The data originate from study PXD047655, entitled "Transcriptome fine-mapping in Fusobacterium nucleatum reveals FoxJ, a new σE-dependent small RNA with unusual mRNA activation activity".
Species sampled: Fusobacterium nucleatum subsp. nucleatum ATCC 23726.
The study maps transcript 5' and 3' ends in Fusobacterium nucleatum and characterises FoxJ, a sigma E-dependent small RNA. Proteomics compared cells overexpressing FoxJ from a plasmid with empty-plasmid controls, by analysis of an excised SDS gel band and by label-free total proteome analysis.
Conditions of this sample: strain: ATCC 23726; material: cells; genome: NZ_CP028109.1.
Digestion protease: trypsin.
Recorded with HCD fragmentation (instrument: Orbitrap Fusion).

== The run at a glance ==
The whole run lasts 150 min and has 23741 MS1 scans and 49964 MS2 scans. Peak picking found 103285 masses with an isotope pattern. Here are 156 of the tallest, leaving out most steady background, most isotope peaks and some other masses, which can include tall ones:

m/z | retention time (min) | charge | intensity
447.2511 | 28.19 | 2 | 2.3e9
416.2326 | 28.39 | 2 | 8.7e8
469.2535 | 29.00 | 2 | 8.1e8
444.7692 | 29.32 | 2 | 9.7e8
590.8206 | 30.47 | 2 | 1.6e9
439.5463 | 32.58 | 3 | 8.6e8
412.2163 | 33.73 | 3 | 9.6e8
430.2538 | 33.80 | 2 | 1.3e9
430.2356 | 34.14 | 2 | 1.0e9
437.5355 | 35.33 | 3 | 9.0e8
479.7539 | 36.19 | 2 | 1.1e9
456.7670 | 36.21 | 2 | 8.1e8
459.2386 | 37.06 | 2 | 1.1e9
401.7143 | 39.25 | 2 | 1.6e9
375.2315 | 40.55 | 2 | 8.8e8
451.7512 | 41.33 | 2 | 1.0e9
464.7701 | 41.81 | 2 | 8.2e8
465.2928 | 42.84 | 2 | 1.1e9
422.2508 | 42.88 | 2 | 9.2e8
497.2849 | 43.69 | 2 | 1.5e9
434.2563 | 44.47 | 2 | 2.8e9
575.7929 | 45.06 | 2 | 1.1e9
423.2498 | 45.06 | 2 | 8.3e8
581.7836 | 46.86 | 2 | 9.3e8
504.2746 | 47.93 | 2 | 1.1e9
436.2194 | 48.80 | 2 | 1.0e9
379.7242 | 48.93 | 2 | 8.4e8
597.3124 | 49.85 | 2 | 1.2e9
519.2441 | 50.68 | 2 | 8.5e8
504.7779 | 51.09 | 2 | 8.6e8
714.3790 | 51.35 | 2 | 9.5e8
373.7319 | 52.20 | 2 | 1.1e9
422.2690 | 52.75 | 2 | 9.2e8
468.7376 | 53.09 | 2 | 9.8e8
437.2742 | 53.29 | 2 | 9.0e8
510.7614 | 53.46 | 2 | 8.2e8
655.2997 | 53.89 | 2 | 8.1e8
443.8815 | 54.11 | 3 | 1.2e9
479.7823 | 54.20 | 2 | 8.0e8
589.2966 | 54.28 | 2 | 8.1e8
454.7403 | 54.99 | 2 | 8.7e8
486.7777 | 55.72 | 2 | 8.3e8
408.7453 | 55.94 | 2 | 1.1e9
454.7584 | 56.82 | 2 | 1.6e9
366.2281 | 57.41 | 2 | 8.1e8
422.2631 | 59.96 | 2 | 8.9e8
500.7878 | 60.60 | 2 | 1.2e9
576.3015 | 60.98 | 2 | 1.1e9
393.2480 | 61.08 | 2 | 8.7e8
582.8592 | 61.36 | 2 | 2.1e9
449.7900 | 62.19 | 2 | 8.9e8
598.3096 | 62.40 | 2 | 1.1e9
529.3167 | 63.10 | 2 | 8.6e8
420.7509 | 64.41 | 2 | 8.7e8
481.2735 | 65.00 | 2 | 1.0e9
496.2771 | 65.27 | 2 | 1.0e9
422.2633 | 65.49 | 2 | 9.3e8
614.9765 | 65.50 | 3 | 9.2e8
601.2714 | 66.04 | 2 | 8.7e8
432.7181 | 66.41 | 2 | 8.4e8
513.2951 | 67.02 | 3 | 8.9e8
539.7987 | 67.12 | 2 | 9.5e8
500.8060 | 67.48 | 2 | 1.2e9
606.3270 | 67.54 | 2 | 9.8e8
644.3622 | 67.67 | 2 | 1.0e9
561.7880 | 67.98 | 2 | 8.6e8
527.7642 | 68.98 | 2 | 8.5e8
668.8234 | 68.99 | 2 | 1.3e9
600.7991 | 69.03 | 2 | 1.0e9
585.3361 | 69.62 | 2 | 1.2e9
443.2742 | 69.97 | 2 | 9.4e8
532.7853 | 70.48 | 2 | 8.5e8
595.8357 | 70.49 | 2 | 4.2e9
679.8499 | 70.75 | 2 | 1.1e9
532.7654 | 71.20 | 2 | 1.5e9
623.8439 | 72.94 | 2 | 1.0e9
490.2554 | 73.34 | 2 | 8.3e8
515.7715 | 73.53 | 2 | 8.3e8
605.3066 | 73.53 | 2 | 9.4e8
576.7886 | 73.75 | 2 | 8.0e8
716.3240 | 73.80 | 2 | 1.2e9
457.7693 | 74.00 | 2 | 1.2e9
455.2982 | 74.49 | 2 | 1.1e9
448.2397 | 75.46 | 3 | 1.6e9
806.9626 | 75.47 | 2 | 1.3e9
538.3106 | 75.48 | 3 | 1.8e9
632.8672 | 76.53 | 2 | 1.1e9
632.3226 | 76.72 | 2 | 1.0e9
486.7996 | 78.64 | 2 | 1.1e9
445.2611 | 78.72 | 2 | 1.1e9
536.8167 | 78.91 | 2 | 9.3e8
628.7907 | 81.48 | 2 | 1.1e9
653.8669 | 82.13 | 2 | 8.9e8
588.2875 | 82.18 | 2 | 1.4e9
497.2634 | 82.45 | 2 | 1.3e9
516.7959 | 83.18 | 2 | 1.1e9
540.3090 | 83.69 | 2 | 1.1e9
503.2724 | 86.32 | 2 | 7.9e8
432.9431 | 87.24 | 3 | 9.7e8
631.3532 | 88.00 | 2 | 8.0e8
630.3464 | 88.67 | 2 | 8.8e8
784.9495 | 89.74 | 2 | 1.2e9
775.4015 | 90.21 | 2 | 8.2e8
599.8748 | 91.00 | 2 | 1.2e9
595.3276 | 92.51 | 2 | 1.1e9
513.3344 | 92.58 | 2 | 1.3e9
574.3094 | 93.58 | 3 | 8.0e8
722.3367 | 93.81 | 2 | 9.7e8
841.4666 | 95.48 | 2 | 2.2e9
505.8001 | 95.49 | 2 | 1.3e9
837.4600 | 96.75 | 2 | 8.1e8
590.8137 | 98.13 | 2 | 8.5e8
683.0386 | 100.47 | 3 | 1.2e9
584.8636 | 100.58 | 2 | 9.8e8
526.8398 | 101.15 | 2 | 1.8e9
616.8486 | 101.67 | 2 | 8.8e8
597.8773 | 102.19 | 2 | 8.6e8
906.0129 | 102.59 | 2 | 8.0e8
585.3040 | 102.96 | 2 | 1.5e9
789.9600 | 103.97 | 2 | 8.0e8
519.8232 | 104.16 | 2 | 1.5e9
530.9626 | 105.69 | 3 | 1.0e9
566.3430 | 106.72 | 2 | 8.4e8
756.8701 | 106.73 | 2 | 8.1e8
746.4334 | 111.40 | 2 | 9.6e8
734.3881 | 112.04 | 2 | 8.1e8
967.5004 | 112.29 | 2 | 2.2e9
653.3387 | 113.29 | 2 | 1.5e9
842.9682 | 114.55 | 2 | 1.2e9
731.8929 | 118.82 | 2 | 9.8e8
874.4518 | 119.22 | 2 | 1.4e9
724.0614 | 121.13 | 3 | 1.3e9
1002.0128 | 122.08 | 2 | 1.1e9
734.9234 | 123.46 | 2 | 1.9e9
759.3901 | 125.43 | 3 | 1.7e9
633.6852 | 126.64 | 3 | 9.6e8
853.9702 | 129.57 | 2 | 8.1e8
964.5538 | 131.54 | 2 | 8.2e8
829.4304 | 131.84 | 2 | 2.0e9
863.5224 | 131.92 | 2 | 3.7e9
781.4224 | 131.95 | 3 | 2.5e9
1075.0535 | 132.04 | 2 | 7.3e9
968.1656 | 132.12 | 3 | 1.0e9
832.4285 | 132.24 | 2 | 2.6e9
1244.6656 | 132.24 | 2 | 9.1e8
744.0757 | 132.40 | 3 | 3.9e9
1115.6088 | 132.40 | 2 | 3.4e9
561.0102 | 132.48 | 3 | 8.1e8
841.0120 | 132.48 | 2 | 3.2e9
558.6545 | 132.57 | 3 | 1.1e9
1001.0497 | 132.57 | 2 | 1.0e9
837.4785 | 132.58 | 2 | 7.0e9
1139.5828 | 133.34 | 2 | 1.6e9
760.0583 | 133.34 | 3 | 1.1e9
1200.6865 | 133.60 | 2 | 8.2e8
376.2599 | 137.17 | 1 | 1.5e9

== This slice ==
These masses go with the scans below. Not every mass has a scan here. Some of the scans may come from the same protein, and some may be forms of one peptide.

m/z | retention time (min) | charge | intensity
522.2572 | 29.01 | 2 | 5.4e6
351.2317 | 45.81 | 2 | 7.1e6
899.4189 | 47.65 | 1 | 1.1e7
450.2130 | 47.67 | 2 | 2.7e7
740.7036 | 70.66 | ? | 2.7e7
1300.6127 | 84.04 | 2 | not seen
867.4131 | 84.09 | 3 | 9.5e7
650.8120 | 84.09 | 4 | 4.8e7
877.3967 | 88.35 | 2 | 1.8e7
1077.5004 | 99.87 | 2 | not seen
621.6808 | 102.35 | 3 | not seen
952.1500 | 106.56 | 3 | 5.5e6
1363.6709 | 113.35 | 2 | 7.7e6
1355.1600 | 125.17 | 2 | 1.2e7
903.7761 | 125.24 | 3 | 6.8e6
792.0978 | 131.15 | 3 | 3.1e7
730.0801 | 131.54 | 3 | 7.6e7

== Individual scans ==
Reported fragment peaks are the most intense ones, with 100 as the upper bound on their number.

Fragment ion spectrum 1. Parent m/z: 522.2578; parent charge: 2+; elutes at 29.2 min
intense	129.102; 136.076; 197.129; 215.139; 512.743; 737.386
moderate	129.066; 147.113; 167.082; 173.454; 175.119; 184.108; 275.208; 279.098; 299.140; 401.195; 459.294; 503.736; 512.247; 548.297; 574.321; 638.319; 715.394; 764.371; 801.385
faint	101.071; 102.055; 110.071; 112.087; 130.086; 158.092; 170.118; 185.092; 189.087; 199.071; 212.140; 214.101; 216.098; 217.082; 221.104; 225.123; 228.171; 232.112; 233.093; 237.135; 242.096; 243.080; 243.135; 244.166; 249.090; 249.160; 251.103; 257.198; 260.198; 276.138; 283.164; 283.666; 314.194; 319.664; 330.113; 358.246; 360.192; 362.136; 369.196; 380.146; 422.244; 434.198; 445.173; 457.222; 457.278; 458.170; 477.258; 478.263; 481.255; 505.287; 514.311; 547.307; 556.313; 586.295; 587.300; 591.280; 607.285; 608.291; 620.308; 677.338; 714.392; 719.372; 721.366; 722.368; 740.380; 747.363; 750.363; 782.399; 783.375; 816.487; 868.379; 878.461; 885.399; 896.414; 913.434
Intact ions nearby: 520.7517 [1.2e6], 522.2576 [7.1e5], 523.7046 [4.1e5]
Proposed peptides:
1. EIYDTM[Oxidation]KK: 98%
Interpreted peaks:
102.06 a1
129.10 y1-H2O
130.09 y1-NH3
136.08 imm(Y)
147.11 y1
215.14 a2
225.12 b2-H2O
243.14 b2
257.20 y2-H2O
275.21 y2
319.66 y5²⁺
358.25 y3-CH4SO
362.14 internal YDT-H2O
369.20 y6-CH4SO²⁺
380.15 internal YDT
401.20 y6²⁺
422.24 y3
459.29 y4-CH4SO
574.32 y5-CH4SO
620.31 y5-H2O
638.32 y5
737.39 y6-CH4SO
783.38 y6-H2O
801.39 y6

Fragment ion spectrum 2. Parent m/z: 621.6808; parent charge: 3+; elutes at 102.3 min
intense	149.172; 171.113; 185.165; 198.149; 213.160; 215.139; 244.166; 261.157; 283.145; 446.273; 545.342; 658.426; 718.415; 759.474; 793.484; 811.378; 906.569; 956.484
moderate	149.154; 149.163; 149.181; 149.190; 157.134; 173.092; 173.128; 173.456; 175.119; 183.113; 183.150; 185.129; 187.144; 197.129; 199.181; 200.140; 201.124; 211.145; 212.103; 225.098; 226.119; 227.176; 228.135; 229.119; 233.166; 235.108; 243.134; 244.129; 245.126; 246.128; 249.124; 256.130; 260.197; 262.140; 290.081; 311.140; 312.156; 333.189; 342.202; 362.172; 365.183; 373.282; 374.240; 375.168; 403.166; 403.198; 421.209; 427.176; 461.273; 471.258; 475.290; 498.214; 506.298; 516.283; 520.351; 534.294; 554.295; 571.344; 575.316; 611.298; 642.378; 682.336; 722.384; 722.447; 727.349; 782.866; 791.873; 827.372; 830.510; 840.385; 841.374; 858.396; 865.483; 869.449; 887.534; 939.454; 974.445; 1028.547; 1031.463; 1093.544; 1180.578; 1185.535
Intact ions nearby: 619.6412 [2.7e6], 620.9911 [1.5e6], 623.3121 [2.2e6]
Proposed peptides:
1. QVATATNDGVIATTFILK: 90%
Interpreted peaks:
187.14 y3²⁺
200.14 a2
228.14 b2
260.20 y2
373.28 y3
471.26 b5
520.35 y4
554.30 b6-H2O
722.45 y6
793.48 y7
840.39 b9-H2O
841.37 b9-NH3
858.40 b9
906.57 y8
939.45 b10-H2O
Probable second peptide in the scan: AVIEC[Carbamidomethyl]LSHSFFNSLNK (3+, m/z 622.65): b2 171.11, y2 261.16, y3 374.24, y4 461.27, y5 575.32, y6 722.38, y7 869.45, y8 956.48, y9 1093.54, y10 1180.58

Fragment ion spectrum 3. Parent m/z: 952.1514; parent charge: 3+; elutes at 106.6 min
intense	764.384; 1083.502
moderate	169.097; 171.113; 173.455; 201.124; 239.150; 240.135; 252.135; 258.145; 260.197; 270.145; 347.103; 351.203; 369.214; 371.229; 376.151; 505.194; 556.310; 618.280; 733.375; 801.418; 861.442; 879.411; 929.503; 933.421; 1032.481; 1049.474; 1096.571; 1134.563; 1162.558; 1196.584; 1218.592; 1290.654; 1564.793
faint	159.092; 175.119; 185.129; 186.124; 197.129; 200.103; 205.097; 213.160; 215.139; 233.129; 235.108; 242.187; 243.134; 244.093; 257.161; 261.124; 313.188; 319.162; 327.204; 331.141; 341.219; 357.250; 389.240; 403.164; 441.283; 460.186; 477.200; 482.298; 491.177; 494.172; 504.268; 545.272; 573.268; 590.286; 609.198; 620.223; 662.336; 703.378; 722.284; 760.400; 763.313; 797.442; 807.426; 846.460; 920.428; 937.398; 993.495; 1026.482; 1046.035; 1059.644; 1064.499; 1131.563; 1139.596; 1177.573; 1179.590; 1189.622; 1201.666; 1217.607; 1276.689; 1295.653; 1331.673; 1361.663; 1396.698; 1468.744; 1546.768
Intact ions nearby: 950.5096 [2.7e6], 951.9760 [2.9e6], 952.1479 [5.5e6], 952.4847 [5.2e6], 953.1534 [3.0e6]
Proposed peptides:
1. KQALDFGC[Carbamidomethyl]EIKPATVLGFDPYDEIK: 99%
Interpreted peaks:
169.10 internal PA
171.11 internal LG
185.13 internal AL
200.10 internal QA
201.12 internal TV
205.10 internal FG
213.16 internal VL
215.14 internal EI-CO
233.13 internal PY-CO
239.15 b2-H2O
240.14 b2-NH3
242.19 y2-H2O
243.13 internal EI
257.16 b2
260.20 y2
261.12 internal PY
270.15 b5-NH3²⁺
313.19 internal QAL
347.10 internal GC[Carbamidomethyl]E
369.21 internal PATV
371.23 y3-H2O
376.15 internal DPY
389.24 y3
403.16 internal C[Carbamidomethyl]EI
441.28 b4
460.19 internal GC[Carbamidomethyl]EI
482.30 internal PATVL
491.18 internal DPYD
494.17 internal FGC[Carbamidomethyl]E
504.27 y4
505.19 internal PYDE
556.31 b5
573.27 b10-NH3²⁺
590.29 y10-NH3²⁺
618.28 internal PYDEI
703.38 b6
760.40 b7
764.38 y6
879.41 y7
920.43 b8
1026.48 y8
1046.04 b19²⁺
1049.47 b9
1083.50 y9
1134.56 a10
1162.56 b10
1196.58 y10
1290.65 b11
1295.65 y11
1396.70 y12
1564.79 y14

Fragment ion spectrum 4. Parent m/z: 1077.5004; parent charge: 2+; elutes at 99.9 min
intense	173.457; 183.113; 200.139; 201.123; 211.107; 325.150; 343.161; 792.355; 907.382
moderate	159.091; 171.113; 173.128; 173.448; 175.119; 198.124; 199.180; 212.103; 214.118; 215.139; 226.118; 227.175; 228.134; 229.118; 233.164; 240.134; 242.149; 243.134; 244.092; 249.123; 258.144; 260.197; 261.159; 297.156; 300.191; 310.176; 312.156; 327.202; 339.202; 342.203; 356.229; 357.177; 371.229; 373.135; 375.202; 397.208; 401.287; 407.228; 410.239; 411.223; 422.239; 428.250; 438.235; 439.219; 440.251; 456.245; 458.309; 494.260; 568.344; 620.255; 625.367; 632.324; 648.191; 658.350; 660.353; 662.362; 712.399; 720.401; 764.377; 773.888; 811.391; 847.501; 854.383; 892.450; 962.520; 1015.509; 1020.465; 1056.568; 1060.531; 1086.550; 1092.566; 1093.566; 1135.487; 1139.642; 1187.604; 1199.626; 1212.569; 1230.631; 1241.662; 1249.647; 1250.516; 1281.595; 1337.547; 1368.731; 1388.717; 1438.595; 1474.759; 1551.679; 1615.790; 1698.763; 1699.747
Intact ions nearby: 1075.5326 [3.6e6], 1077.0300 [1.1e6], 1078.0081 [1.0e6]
Proposed peptides:
1. EVNIFLTSDDLDC[Carbamidomethyl]NEELK: 99%
Interpreted peaks:
201.12 a2
211.11 b2-H2O
229.12 b2
260.20 y2
325.15 b3-H2O
327.20 internal VNI
343.16 b3
371.23 y3-H2O
373.14 internal NEE
375.20 internal NIF
428.25 a4
438.24 b4-H2O
439.22 b4-NH3
456.25 b4
632.32 y5
792.36 y6
907.38 y7
1020.47 y8
1135.49 y9
1250.52 y10
1337.55 y11
1438.60 y12
1551.68 y13
1698.76 y14

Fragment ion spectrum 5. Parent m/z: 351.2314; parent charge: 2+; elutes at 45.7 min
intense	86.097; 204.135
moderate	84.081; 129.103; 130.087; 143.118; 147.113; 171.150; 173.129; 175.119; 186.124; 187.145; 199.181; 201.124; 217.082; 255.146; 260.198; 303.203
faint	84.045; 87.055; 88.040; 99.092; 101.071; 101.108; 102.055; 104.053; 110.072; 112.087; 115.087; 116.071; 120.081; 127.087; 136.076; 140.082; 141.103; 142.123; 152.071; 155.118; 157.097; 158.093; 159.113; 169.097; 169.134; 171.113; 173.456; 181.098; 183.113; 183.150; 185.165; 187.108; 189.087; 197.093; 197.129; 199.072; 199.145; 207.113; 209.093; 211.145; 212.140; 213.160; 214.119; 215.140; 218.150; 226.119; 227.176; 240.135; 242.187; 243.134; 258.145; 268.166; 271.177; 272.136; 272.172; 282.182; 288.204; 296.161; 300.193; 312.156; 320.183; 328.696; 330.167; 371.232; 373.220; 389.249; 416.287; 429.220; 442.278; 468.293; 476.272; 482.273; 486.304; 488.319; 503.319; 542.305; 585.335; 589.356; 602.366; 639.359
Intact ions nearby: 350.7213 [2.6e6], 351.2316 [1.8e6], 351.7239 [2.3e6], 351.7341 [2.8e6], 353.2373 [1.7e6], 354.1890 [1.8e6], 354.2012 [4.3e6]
Proposed peptides:
1. VVSLVGK: 98%
Interpreted peaks:
84.08 imm(K-NH3)
86.10 imm(L/I)
101.11 imm(K)
129.10 y1-H2O
130.09 y1-NH3
147.11 y1
171.15 a2
186.12 y2-H2O
187.11 y2-NH3
199.15 b2
204.14 y2
268.17 b3-H2O
282.18 internal VSL-H2O
300.19 internal VSL
303.20 y3
416.29 y4
503.32 y5

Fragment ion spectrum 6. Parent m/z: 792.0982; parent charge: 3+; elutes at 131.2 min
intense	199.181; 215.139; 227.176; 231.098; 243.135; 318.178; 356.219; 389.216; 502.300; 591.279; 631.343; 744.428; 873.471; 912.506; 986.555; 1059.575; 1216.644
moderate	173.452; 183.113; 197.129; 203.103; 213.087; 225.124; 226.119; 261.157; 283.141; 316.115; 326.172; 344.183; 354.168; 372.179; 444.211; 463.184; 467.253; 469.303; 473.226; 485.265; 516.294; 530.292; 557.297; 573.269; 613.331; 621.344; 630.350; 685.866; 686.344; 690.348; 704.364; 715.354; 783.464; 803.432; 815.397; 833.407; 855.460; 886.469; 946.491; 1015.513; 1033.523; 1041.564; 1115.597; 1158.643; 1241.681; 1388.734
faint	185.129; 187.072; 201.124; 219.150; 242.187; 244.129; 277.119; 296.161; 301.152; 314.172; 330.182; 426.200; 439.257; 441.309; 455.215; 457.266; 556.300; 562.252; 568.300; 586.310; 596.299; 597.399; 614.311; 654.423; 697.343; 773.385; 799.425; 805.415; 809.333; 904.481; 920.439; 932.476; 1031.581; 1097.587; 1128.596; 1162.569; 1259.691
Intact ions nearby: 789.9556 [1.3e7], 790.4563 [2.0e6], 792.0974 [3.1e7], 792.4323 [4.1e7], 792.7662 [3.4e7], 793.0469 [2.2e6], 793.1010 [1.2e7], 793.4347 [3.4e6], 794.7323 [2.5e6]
Proposed peptides:
1. LLEIKGEEFVTELELEIAGNK: 99%
Interpreted peaks:
183.11 internal VT-H2O
185.13 internal IA
187.07 internal GE
199.18 a2
201.12 internal VT
203.10 internal TE-CO
213.09 internal TE-H2O
215.14 internal LE-CO
225.12 internal LE-H2O
227.18 b2
231.10 internal TE
242.19 internal IK
243.14 internal LE
244.13 y2-NH3
261.16 y2
277.12 internal EF
296.16 internal EIA-H2O
301.15 y3-NH3
314.17 internal EIA
316.12 internal GEE
318.18 y3
326.17 internal TEL-H2O
344.18 internal TEL
354.17 internal ELE-H2O
356.22 b3
372.18 internal ELE
389.22 y4
441.31 a4
444.21 internal KGEE
463.18 internal GEEF
469.30 b4
473.23 internal TELE
485.27 internal ELEL
502.30 y5
530.29 b9²⁺
597.40 b5
613.33 y6-H2O
614.31 y6-NH3
621.34 b11-H2O²⁺
630.35 b11²⁺
631.34 y6
654.42 b6
685.87 b12-H2O²⁺
744.43 y7
783.46 b7
855.46 y8-H2O
873.47 y8
912.51 b8
986.56 y9
1031.58 a9
1041.56 b9-H2O
1059.58 b9
1097.59 y10-H2O
1115.60 y10
1158.64 b10
1216.64 y11
1241.68 b11-H2O
1259.69 b11
1388.73 b12

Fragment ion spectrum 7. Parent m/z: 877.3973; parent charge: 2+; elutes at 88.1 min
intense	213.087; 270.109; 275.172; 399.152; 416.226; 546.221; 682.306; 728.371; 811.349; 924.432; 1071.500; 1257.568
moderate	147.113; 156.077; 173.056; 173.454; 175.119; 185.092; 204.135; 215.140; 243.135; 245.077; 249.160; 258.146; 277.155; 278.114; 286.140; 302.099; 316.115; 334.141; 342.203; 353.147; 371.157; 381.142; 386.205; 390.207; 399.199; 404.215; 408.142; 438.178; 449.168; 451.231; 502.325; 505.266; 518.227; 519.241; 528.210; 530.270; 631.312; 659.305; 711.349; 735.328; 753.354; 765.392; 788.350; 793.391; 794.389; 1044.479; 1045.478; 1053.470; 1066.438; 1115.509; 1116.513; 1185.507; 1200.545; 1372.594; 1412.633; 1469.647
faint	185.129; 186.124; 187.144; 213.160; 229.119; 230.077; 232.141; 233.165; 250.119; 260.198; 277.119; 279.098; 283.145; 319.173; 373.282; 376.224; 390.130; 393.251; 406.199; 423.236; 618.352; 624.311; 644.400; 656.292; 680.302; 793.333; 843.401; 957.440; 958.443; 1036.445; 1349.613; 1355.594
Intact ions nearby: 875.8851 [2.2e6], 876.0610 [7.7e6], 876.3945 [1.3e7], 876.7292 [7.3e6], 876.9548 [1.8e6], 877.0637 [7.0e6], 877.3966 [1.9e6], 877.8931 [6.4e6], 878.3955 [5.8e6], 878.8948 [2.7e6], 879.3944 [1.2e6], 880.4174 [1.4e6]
Proposed peptides:
1. NGLPDGEFIEYDEAGK: 99%
Interpreted peaks:
147.11 y1
186.12 y2-H2O
204.14 y2
258.15 y3-NH3
270.11 internal PDG
275.17 y3
302.10 internal DGE
316.12 internal DEA
334.14 internal GEF
386.21 y4-H2O
390.13 internal EYD-H2O
390.21 internal EFI
399.15 internal PDGE
404.22 y4
406.20 internal IEY
408.14 internal EYD
449.17 internal DGEF
519.24 y5
546.22 internal PDGEF
659.31 internal PDGEFI
682.31 y6
735.33 y13²⁺
793.33 y7-H2O
811.35 y7
924.43 y8
1071.50 y9
1200.55 y10
1257.57 y11
1372.59 y12
1469.65 y13

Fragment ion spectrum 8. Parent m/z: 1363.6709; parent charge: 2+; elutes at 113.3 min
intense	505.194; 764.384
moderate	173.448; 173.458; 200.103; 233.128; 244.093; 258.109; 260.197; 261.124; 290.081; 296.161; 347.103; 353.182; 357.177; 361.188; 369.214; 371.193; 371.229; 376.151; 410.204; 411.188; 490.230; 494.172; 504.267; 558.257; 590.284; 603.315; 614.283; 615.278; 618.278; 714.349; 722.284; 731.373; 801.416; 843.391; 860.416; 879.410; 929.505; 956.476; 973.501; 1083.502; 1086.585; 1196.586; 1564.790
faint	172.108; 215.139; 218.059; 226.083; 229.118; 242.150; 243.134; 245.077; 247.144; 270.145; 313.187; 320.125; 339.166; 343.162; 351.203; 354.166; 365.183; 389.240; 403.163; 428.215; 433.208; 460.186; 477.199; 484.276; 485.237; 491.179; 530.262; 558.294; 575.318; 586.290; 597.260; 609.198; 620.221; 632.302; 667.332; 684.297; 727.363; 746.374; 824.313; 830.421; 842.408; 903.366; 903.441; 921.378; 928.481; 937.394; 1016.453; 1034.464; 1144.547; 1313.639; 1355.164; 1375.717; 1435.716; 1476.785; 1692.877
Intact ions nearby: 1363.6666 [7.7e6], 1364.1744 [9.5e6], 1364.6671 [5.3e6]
Relative to scan 3, the neutral mass is about 128.11 Da lighter. Recurring here: scan 3's y2, y3, y4, y6, y7, y9, y10 and y14. Shifted by that mass: scan 3's b5 to 428.22 (b4 here), b7 to 632.30 (b6 here), b9 to 921.38 (b8 here), b10 to 1034.46 (b9 here).
Proposed peptides:
1. QALDFGC[Carbamidomethyl]EIKPATVLGFDPYDEIK: 99%
Interpreted peaks:
172.11 a2
200.10 b2
260.20 y2
270.15 internal PAT
296.16 b3-NH3
313.19 b3
320.13 internal DFG
347.10 internal GC[Carbamidomethyl]E
369.21 internal PATV
371.23 y3-H2O
376.15 internal DPY
389.24 y3
403.16 internal C[Carbamidomethyl]EI
410.20 b4-H2O
411.19 b4-NH3
428.22 b4
433.21 internal LDFG
460.19 internal GC[Carbamidomethyl]EI
491.18 internal DPYD
494.17 internal FGC[Carbamidomethyl]E
504.27 y4
505.19 internal PYDE
558.26 b5-NH3
615.28 b6-NH3
618.28 internal PYDEI
632.30 b6
667.33 y5
746.37 y6-H2O
764.38 y6
879.41 y7
903.37 b8-H2O
921.38 b8
1016.45 b9-H2O
1034.46 b9
1083.50 y9
1144.55 b10-H2O
1196.59 y10
1355.16 parent-NH3²⁺
1564.79 y14
1692.88 y15

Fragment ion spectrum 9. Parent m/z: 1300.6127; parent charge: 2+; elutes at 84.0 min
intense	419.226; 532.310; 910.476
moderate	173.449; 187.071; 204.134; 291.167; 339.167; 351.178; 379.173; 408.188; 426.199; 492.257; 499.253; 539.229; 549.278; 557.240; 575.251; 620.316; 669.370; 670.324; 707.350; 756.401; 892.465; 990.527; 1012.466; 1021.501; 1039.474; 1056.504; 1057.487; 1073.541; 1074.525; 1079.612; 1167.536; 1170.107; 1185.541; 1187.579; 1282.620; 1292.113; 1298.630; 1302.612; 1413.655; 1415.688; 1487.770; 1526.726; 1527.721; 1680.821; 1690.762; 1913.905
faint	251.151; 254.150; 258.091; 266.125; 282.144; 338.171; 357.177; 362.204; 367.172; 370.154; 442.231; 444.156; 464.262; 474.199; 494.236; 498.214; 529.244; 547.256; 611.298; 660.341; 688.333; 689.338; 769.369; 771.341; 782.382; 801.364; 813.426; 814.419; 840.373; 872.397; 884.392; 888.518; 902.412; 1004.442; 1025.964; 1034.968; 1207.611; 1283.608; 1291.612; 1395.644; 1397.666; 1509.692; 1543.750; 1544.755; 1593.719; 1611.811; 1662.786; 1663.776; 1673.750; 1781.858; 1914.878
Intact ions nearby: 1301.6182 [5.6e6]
Proposed peptides:
1. EGIGSMIMTHQIDNYPGSHIGASGK: 99%
Interpreted peaks:
187.07 b2
204.13 y2
251.15 internal HI
266.13 internal HQ
282.14 b3-H2O
291.17 y3
339.17 b4-H2O
357.18 b4
362.20 y4
367.17 internal THQ
370.15 internal MTH
379.17 internal PGSH
419.23 y5
426.20 b5-H2O
492.26 internal PGSHI
494.24 internal HQID
498.21 internal MTHQ
532.31 y6
547.26 a6
549.28 internal PGSHIG
557.24 b6-H2O
575.25 b6
660.34 a7
669.37 y7
670.32 b7-H2O
688.33 b7
756.40 y8
801.36 b8-H2O
813.43 y9
892.47 y10-H2O
902.41 b9-H2O
910.48 y10
1025.96 b19-H2O²⁺
1034.97 b19²⁺
1039.47 b10-H2O
1056.50 y11-NH3
1057.49 b10
1073.54 y11
1167.54 b11-H2O
1185.54 b11
1187.58 y12
1291.61 parent-H2O²⁺
1292.11 parent-NH3²⁺
1298.63 b12
1302.61 y13
1395.64 b13-H2O
1413.66 b13
1415.69 y14
1509.69 b14-H2O
1526.73 y15-NH3
1527.72 y15-NH3+i
1543.75 y15
1544.76 y15+i
1663.78 y16-NH3
1680.82 y16
1690.76 b15
1781.86 y17

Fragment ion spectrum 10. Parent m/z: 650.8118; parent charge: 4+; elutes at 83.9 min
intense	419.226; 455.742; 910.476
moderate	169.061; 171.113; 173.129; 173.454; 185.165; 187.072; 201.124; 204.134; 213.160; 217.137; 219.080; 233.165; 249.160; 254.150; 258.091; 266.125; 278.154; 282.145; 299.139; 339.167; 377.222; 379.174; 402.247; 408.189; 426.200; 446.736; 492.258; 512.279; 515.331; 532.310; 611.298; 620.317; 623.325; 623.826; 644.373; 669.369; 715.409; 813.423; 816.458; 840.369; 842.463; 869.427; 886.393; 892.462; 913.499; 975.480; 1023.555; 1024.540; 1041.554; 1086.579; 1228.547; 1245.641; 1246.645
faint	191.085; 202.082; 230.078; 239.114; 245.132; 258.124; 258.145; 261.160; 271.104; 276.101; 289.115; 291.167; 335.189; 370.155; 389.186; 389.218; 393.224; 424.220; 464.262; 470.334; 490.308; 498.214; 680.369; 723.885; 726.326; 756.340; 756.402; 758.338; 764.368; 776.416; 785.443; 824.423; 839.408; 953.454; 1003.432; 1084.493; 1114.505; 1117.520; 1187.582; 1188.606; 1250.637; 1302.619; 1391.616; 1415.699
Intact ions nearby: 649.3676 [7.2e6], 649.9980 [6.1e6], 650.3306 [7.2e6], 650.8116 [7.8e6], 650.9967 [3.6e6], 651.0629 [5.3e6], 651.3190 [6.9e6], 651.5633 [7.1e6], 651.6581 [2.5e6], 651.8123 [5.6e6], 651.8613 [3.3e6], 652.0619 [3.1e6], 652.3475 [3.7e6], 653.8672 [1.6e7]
The same neutral mass as scan 9, at another charge and at about the same time. The peaks in common include that scan's y6, y7, y8, y9, y10, y12, y13 and y14.
Proposed peptides:
1. EGIGSMIMTHQIDNYPGSHIGASGK: 99%
Interpreted peaks:
169.06 b2-H2O
187.07 b2
204.13 y2
258.09 internal GSM-H2O
258.15 y6-NH3²⁺
276.10 internal GSM
282.15 b3-H2O
291.17 y3
335.19 y7²⁺
339.17 b4-H2O
370.16 internal MTH
379.17 internal PGSH
389.19 internal IGSM
419.23 y5
426.20 b5-H2O
446.74 y10-H2O²⁺
455.74 y10²⁺
492.26 internal PGSHI
498.21 internal MTHQ
532.31 y6
669.37 y7
756.40 y8
813.42 y9
892.46 y10-H2O
910.48 y10
1187.58 y12
1302.62 y13
1415.70 y14
Probable second peptide in the scan: SLYEAHGFTETAELINR (3+, m/z 650.99): b2 201.12, y3 402.25, y4 515.33, y5 644.37, y6 715.41, y7 816.46, y11 1250.64

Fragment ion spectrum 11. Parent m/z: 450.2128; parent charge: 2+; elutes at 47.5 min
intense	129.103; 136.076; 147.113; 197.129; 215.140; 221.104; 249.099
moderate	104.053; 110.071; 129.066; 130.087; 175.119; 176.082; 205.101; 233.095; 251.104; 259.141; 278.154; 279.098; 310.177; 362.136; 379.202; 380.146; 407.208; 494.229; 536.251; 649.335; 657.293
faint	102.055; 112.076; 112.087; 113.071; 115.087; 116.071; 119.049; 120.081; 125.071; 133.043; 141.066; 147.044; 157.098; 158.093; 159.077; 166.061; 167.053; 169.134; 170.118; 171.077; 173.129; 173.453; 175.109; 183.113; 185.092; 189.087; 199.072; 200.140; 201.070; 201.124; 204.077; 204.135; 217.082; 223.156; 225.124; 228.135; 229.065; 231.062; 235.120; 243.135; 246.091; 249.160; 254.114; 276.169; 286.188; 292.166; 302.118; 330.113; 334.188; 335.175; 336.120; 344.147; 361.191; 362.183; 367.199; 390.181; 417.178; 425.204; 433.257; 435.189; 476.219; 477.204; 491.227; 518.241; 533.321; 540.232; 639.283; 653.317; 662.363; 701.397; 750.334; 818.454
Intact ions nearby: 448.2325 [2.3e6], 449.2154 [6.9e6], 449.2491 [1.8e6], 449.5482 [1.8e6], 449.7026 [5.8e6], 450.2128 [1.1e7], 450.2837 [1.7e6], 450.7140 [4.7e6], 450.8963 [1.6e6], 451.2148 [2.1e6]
Relative to scan 1, this peptide measures about 144.09 Da lighter. The peaks in common include that scan's b2 and y1. Shifted by that mass: scan 1's y3 to 278.15 (y2 here), y5 to 494.23 (y4 here), y6 to 657.29 (y5 here).
Proposed peptides:
1. EIYDTMK: 98%
Interpreted peaks:
102.06 a1
104.05 imm(M)
129.10 y1-H2O
130.09 y1-NH3
136.08 imm(Y)
147.11 y1
215.14 a2
225.12 b2-H2O
243.14 b2
278.15 y2
361.19 y3-H2O
362.14 internal YDT-H2O
379.20 y3
380.15 internal YDT
476.22 y4-H2O
477.20 y4-NH3
494.23 y4
639.28 y5-H2O
657.29 y5

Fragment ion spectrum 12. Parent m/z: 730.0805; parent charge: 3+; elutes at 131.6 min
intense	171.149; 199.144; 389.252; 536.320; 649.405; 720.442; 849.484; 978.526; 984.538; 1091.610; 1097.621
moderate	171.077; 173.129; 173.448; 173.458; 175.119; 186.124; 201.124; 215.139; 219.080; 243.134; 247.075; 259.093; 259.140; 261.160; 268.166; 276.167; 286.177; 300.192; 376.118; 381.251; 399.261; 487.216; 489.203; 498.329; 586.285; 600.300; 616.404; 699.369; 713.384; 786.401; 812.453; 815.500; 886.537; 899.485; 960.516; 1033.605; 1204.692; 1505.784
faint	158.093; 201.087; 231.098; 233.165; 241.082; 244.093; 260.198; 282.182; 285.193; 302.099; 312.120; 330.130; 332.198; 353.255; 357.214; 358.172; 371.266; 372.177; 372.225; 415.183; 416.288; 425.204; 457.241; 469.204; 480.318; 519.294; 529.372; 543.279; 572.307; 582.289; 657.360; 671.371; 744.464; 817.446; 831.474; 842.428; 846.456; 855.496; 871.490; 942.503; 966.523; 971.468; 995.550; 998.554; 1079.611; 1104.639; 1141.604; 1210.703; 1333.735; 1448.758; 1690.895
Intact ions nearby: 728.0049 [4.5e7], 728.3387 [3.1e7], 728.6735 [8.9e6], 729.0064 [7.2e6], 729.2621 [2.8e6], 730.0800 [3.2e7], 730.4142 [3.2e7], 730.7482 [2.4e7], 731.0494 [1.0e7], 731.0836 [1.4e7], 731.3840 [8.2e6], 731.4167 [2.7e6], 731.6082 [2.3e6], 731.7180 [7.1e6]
Proposed peptides:
1. VVSLVGKGDEIIEEALFLTR: 99%
Interpreted peaks:
158.09 y1-NH3
171.15 a2
173.13 internal SL-CO
175.12 y1
186.12 y3-H2O²⁺
199.14 b2
201.09 internal EA
201.12 internal SL
215.14 internal LT
231.10 internal EE-CO
233.17 internal LF-CO
241.08 internal EE-H2O
243.13 internal EI
259.09 internal EE
259.14 y2-NH3
261.16 internal LF
268.17 b3-H2O
276.17 y2
282.18 internal VSL-H2O
285.19 internal VGK
286.18 b3
300.19 internal VSL
302.10 internal GDE
312.12 internal EEA-H2O
330.13 internal EEA
332.20 internal ALF
357.21 internal SLVG
358.17 internal GKGD
371.27 a4
372.18 internal IEE
372.23 y3-NH3
381.25 b4-H2O
389.25 y3
399.26 b4
415.18 internal GDEI
480.32 b5-H2O
498.33 b5
519.29 y4-NH3
536.32 y4
649.41 y5
720.44 y6
817.45 y14²⁺
831.47 y7-H2O
849.48 y7
855.50 b9
960.52 y8-H2O
966.52 b10-H2O
978.53 y8
984.54 b10
995.55 y18²⁺
998.55 b19-H2O²⁺
1079.61 b11-H2O
1091.61 y9
1097.62 b11
1204.69 y10
1210.70 b12
1333.74 y11
1448.76 y12
1505.78 y13
1690.90 y15

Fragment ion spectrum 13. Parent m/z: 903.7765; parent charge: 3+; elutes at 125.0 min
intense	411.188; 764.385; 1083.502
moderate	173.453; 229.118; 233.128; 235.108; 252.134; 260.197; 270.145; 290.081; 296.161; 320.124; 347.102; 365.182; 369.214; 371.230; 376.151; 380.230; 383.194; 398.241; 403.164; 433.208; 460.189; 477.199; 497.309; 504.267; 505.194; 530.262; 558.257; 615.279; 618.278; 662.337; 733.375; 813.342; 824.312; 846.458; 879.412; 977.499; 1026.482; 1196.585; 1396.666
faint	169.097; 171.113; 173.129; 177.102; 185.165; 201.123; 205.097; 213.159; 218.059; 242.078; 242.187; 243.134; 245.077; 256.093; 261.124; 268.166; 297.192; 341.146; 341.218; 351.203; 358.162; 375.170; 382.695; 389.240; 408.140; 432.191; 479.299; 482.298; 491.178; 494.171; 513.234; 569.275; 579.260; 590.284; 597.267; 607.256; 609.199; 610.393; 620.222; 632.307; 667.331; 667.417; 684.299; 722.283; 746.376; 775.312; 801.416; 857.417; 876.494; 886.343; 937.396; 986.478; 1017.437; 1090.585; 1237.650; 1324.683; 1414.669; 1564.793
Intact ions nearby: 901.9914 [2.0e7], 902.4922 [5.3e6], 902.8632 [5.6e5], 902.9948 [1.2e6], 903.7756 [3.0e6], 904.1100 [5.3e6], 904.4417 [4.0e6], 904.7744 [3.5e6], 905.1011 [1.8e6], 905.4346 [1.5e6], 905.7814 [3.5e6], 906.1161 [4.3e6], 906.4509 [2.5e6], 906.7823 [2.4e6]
Compared with scan 8, the neutral mass is about 17.02 Da lighter. Recurring here: scan 8's y3, y4, y5, y6, y7, y9, y10 and y14. Moved by the same mass: that scan's b3 to 296.16, b4 to 411.19, b6 to 615.28, b9 to 1017.44.
Proposed peptides:
1. [Gln->pyro-Glu]-QALDFGC[Carbamidomethyl]EIKPATVLGFDPYDEIK: 99%
Interpreted peaks:
169.10 internal PA
171.11 internal LG
173.13 internal TV-CO
177.10 internal FG-CO
185.17 internal VL-CO
201.12 internal TV
205.10 internal FG
213.16 internal VL
218.06 internal GC[Carbamidomethyl]
229.12 internal LD
233.13 internal PY-CO
242.19 y2-H2O
243.13 internal EI
245.08 internal DE
252.13 internal PAT-H2O
260.20 y2
261.12 internal PY
268.17 a3
270.15 internal PAT
290.08 internal C[Carbamidomethyl]E
296.16 b3
297.19 internal KPA
320.12 internal DFG
347.10 internal GC[Carbamidomethyl]E
358.16 internal DEI
369.21 internal PATV
371.23 y3-H2O
376.15 internal DPY
382.70 y6²⁺
383.19 a4
389.24 y3
398.24 internal KPAT
403.16 internal C[Carbamidomethyl]EI
408.14 internal YDE
411.19 b4
433.21 internal LDFG
460.19 internal GC[Carbamidomethyl]EI
482.30 internal PATVL
491.18 internal DPYD
494.17 internal FGC[Carbamidomethyl]E
504.27 y4
505.19 internal PYDE
530.26 a5
558.26 b5
590.28 y10-NH3²⁺
597.27 b6-H2O
615.28 b6
618.28 internal PYDEI
667.33 y5
746.38 y6-H2O
764.39 y6
775.31 b7
879.41 y7
886.34 b8-H2O
1017.44 b9
1026.48 y8
1083.50 y9
1196.59 y10
1396.67 b13-H2O
1414.67 b13
1564.79 y14

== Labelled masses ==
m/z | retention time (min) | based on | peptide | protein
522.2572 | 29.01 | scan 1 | EIYDTM[Oxidation]KK | trxB2
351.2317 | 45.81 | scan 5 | VVSLVGK | trxB2
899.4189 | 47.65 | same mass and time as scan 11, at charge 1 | EIYDTMK | trxB2
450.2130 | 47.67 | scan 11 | EIYDTMK | trxB2
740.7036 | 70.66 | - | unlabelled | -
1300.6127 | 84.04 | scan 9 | EGIGSMIMTHQIDNYPGSHIGASGK | trxB2
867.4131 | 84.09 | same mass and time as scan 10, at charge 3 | EGIGSMIMTHQIDNYPGSHIGASGK | trxB2
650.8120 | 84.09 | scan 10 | EGIGSMIMTHQIDNYPGSHIGASGK | trxB2
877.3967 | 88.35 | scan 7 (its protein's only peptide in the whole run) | NGLPDGEFIEYDEAGK | MORN repeat protein (A0A133NG01) (rests on one peptide)
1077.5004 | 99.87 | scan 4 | EVNIFLTSDDLDC[Carbamidomethyl]NEELK | trxB2
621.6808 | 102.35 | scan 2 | QVATATNDGVIATTFILK | trxB2
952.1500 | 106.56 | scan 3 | KQALDFGC[Carbamidomethyl]EIKPATVLGFDPYDEIK | trxB2
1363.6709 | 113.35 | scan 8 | QALDFGC[Carbamidomethyl]EIKPATVLGFDPYDEIK | trxB2
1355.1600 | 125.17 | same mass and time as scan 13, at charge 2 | [Gln->pyro-Glu]-QALDFGC[Carbamidomethyl]EIKPATVLGFDPYDEIK | trxB2
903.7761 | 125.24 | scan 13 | [Gln->pyro-Glu]-QALDFGC[Carbamidomethyl]EIKPATVLGFDPYDEIK | trxB2
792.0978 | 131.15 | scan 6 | LLEIKGEEFVTELELEIAGNK | trxB2
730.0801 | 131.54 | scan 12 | VVSLVGKGDEIIEEALFLTR | trxB2

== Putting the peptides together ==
- Scans 1, 2, 3, 4, 5, 6, 8, 9, 10, 11, 12 and 13: 10 peptides of Pyridine nucleotide-disulfide oxidoreductase (trxB2, D5RD10). These scans cover residues 36-92, 146-165, 169-186, 203-223 and 282-299 of its 307 residues.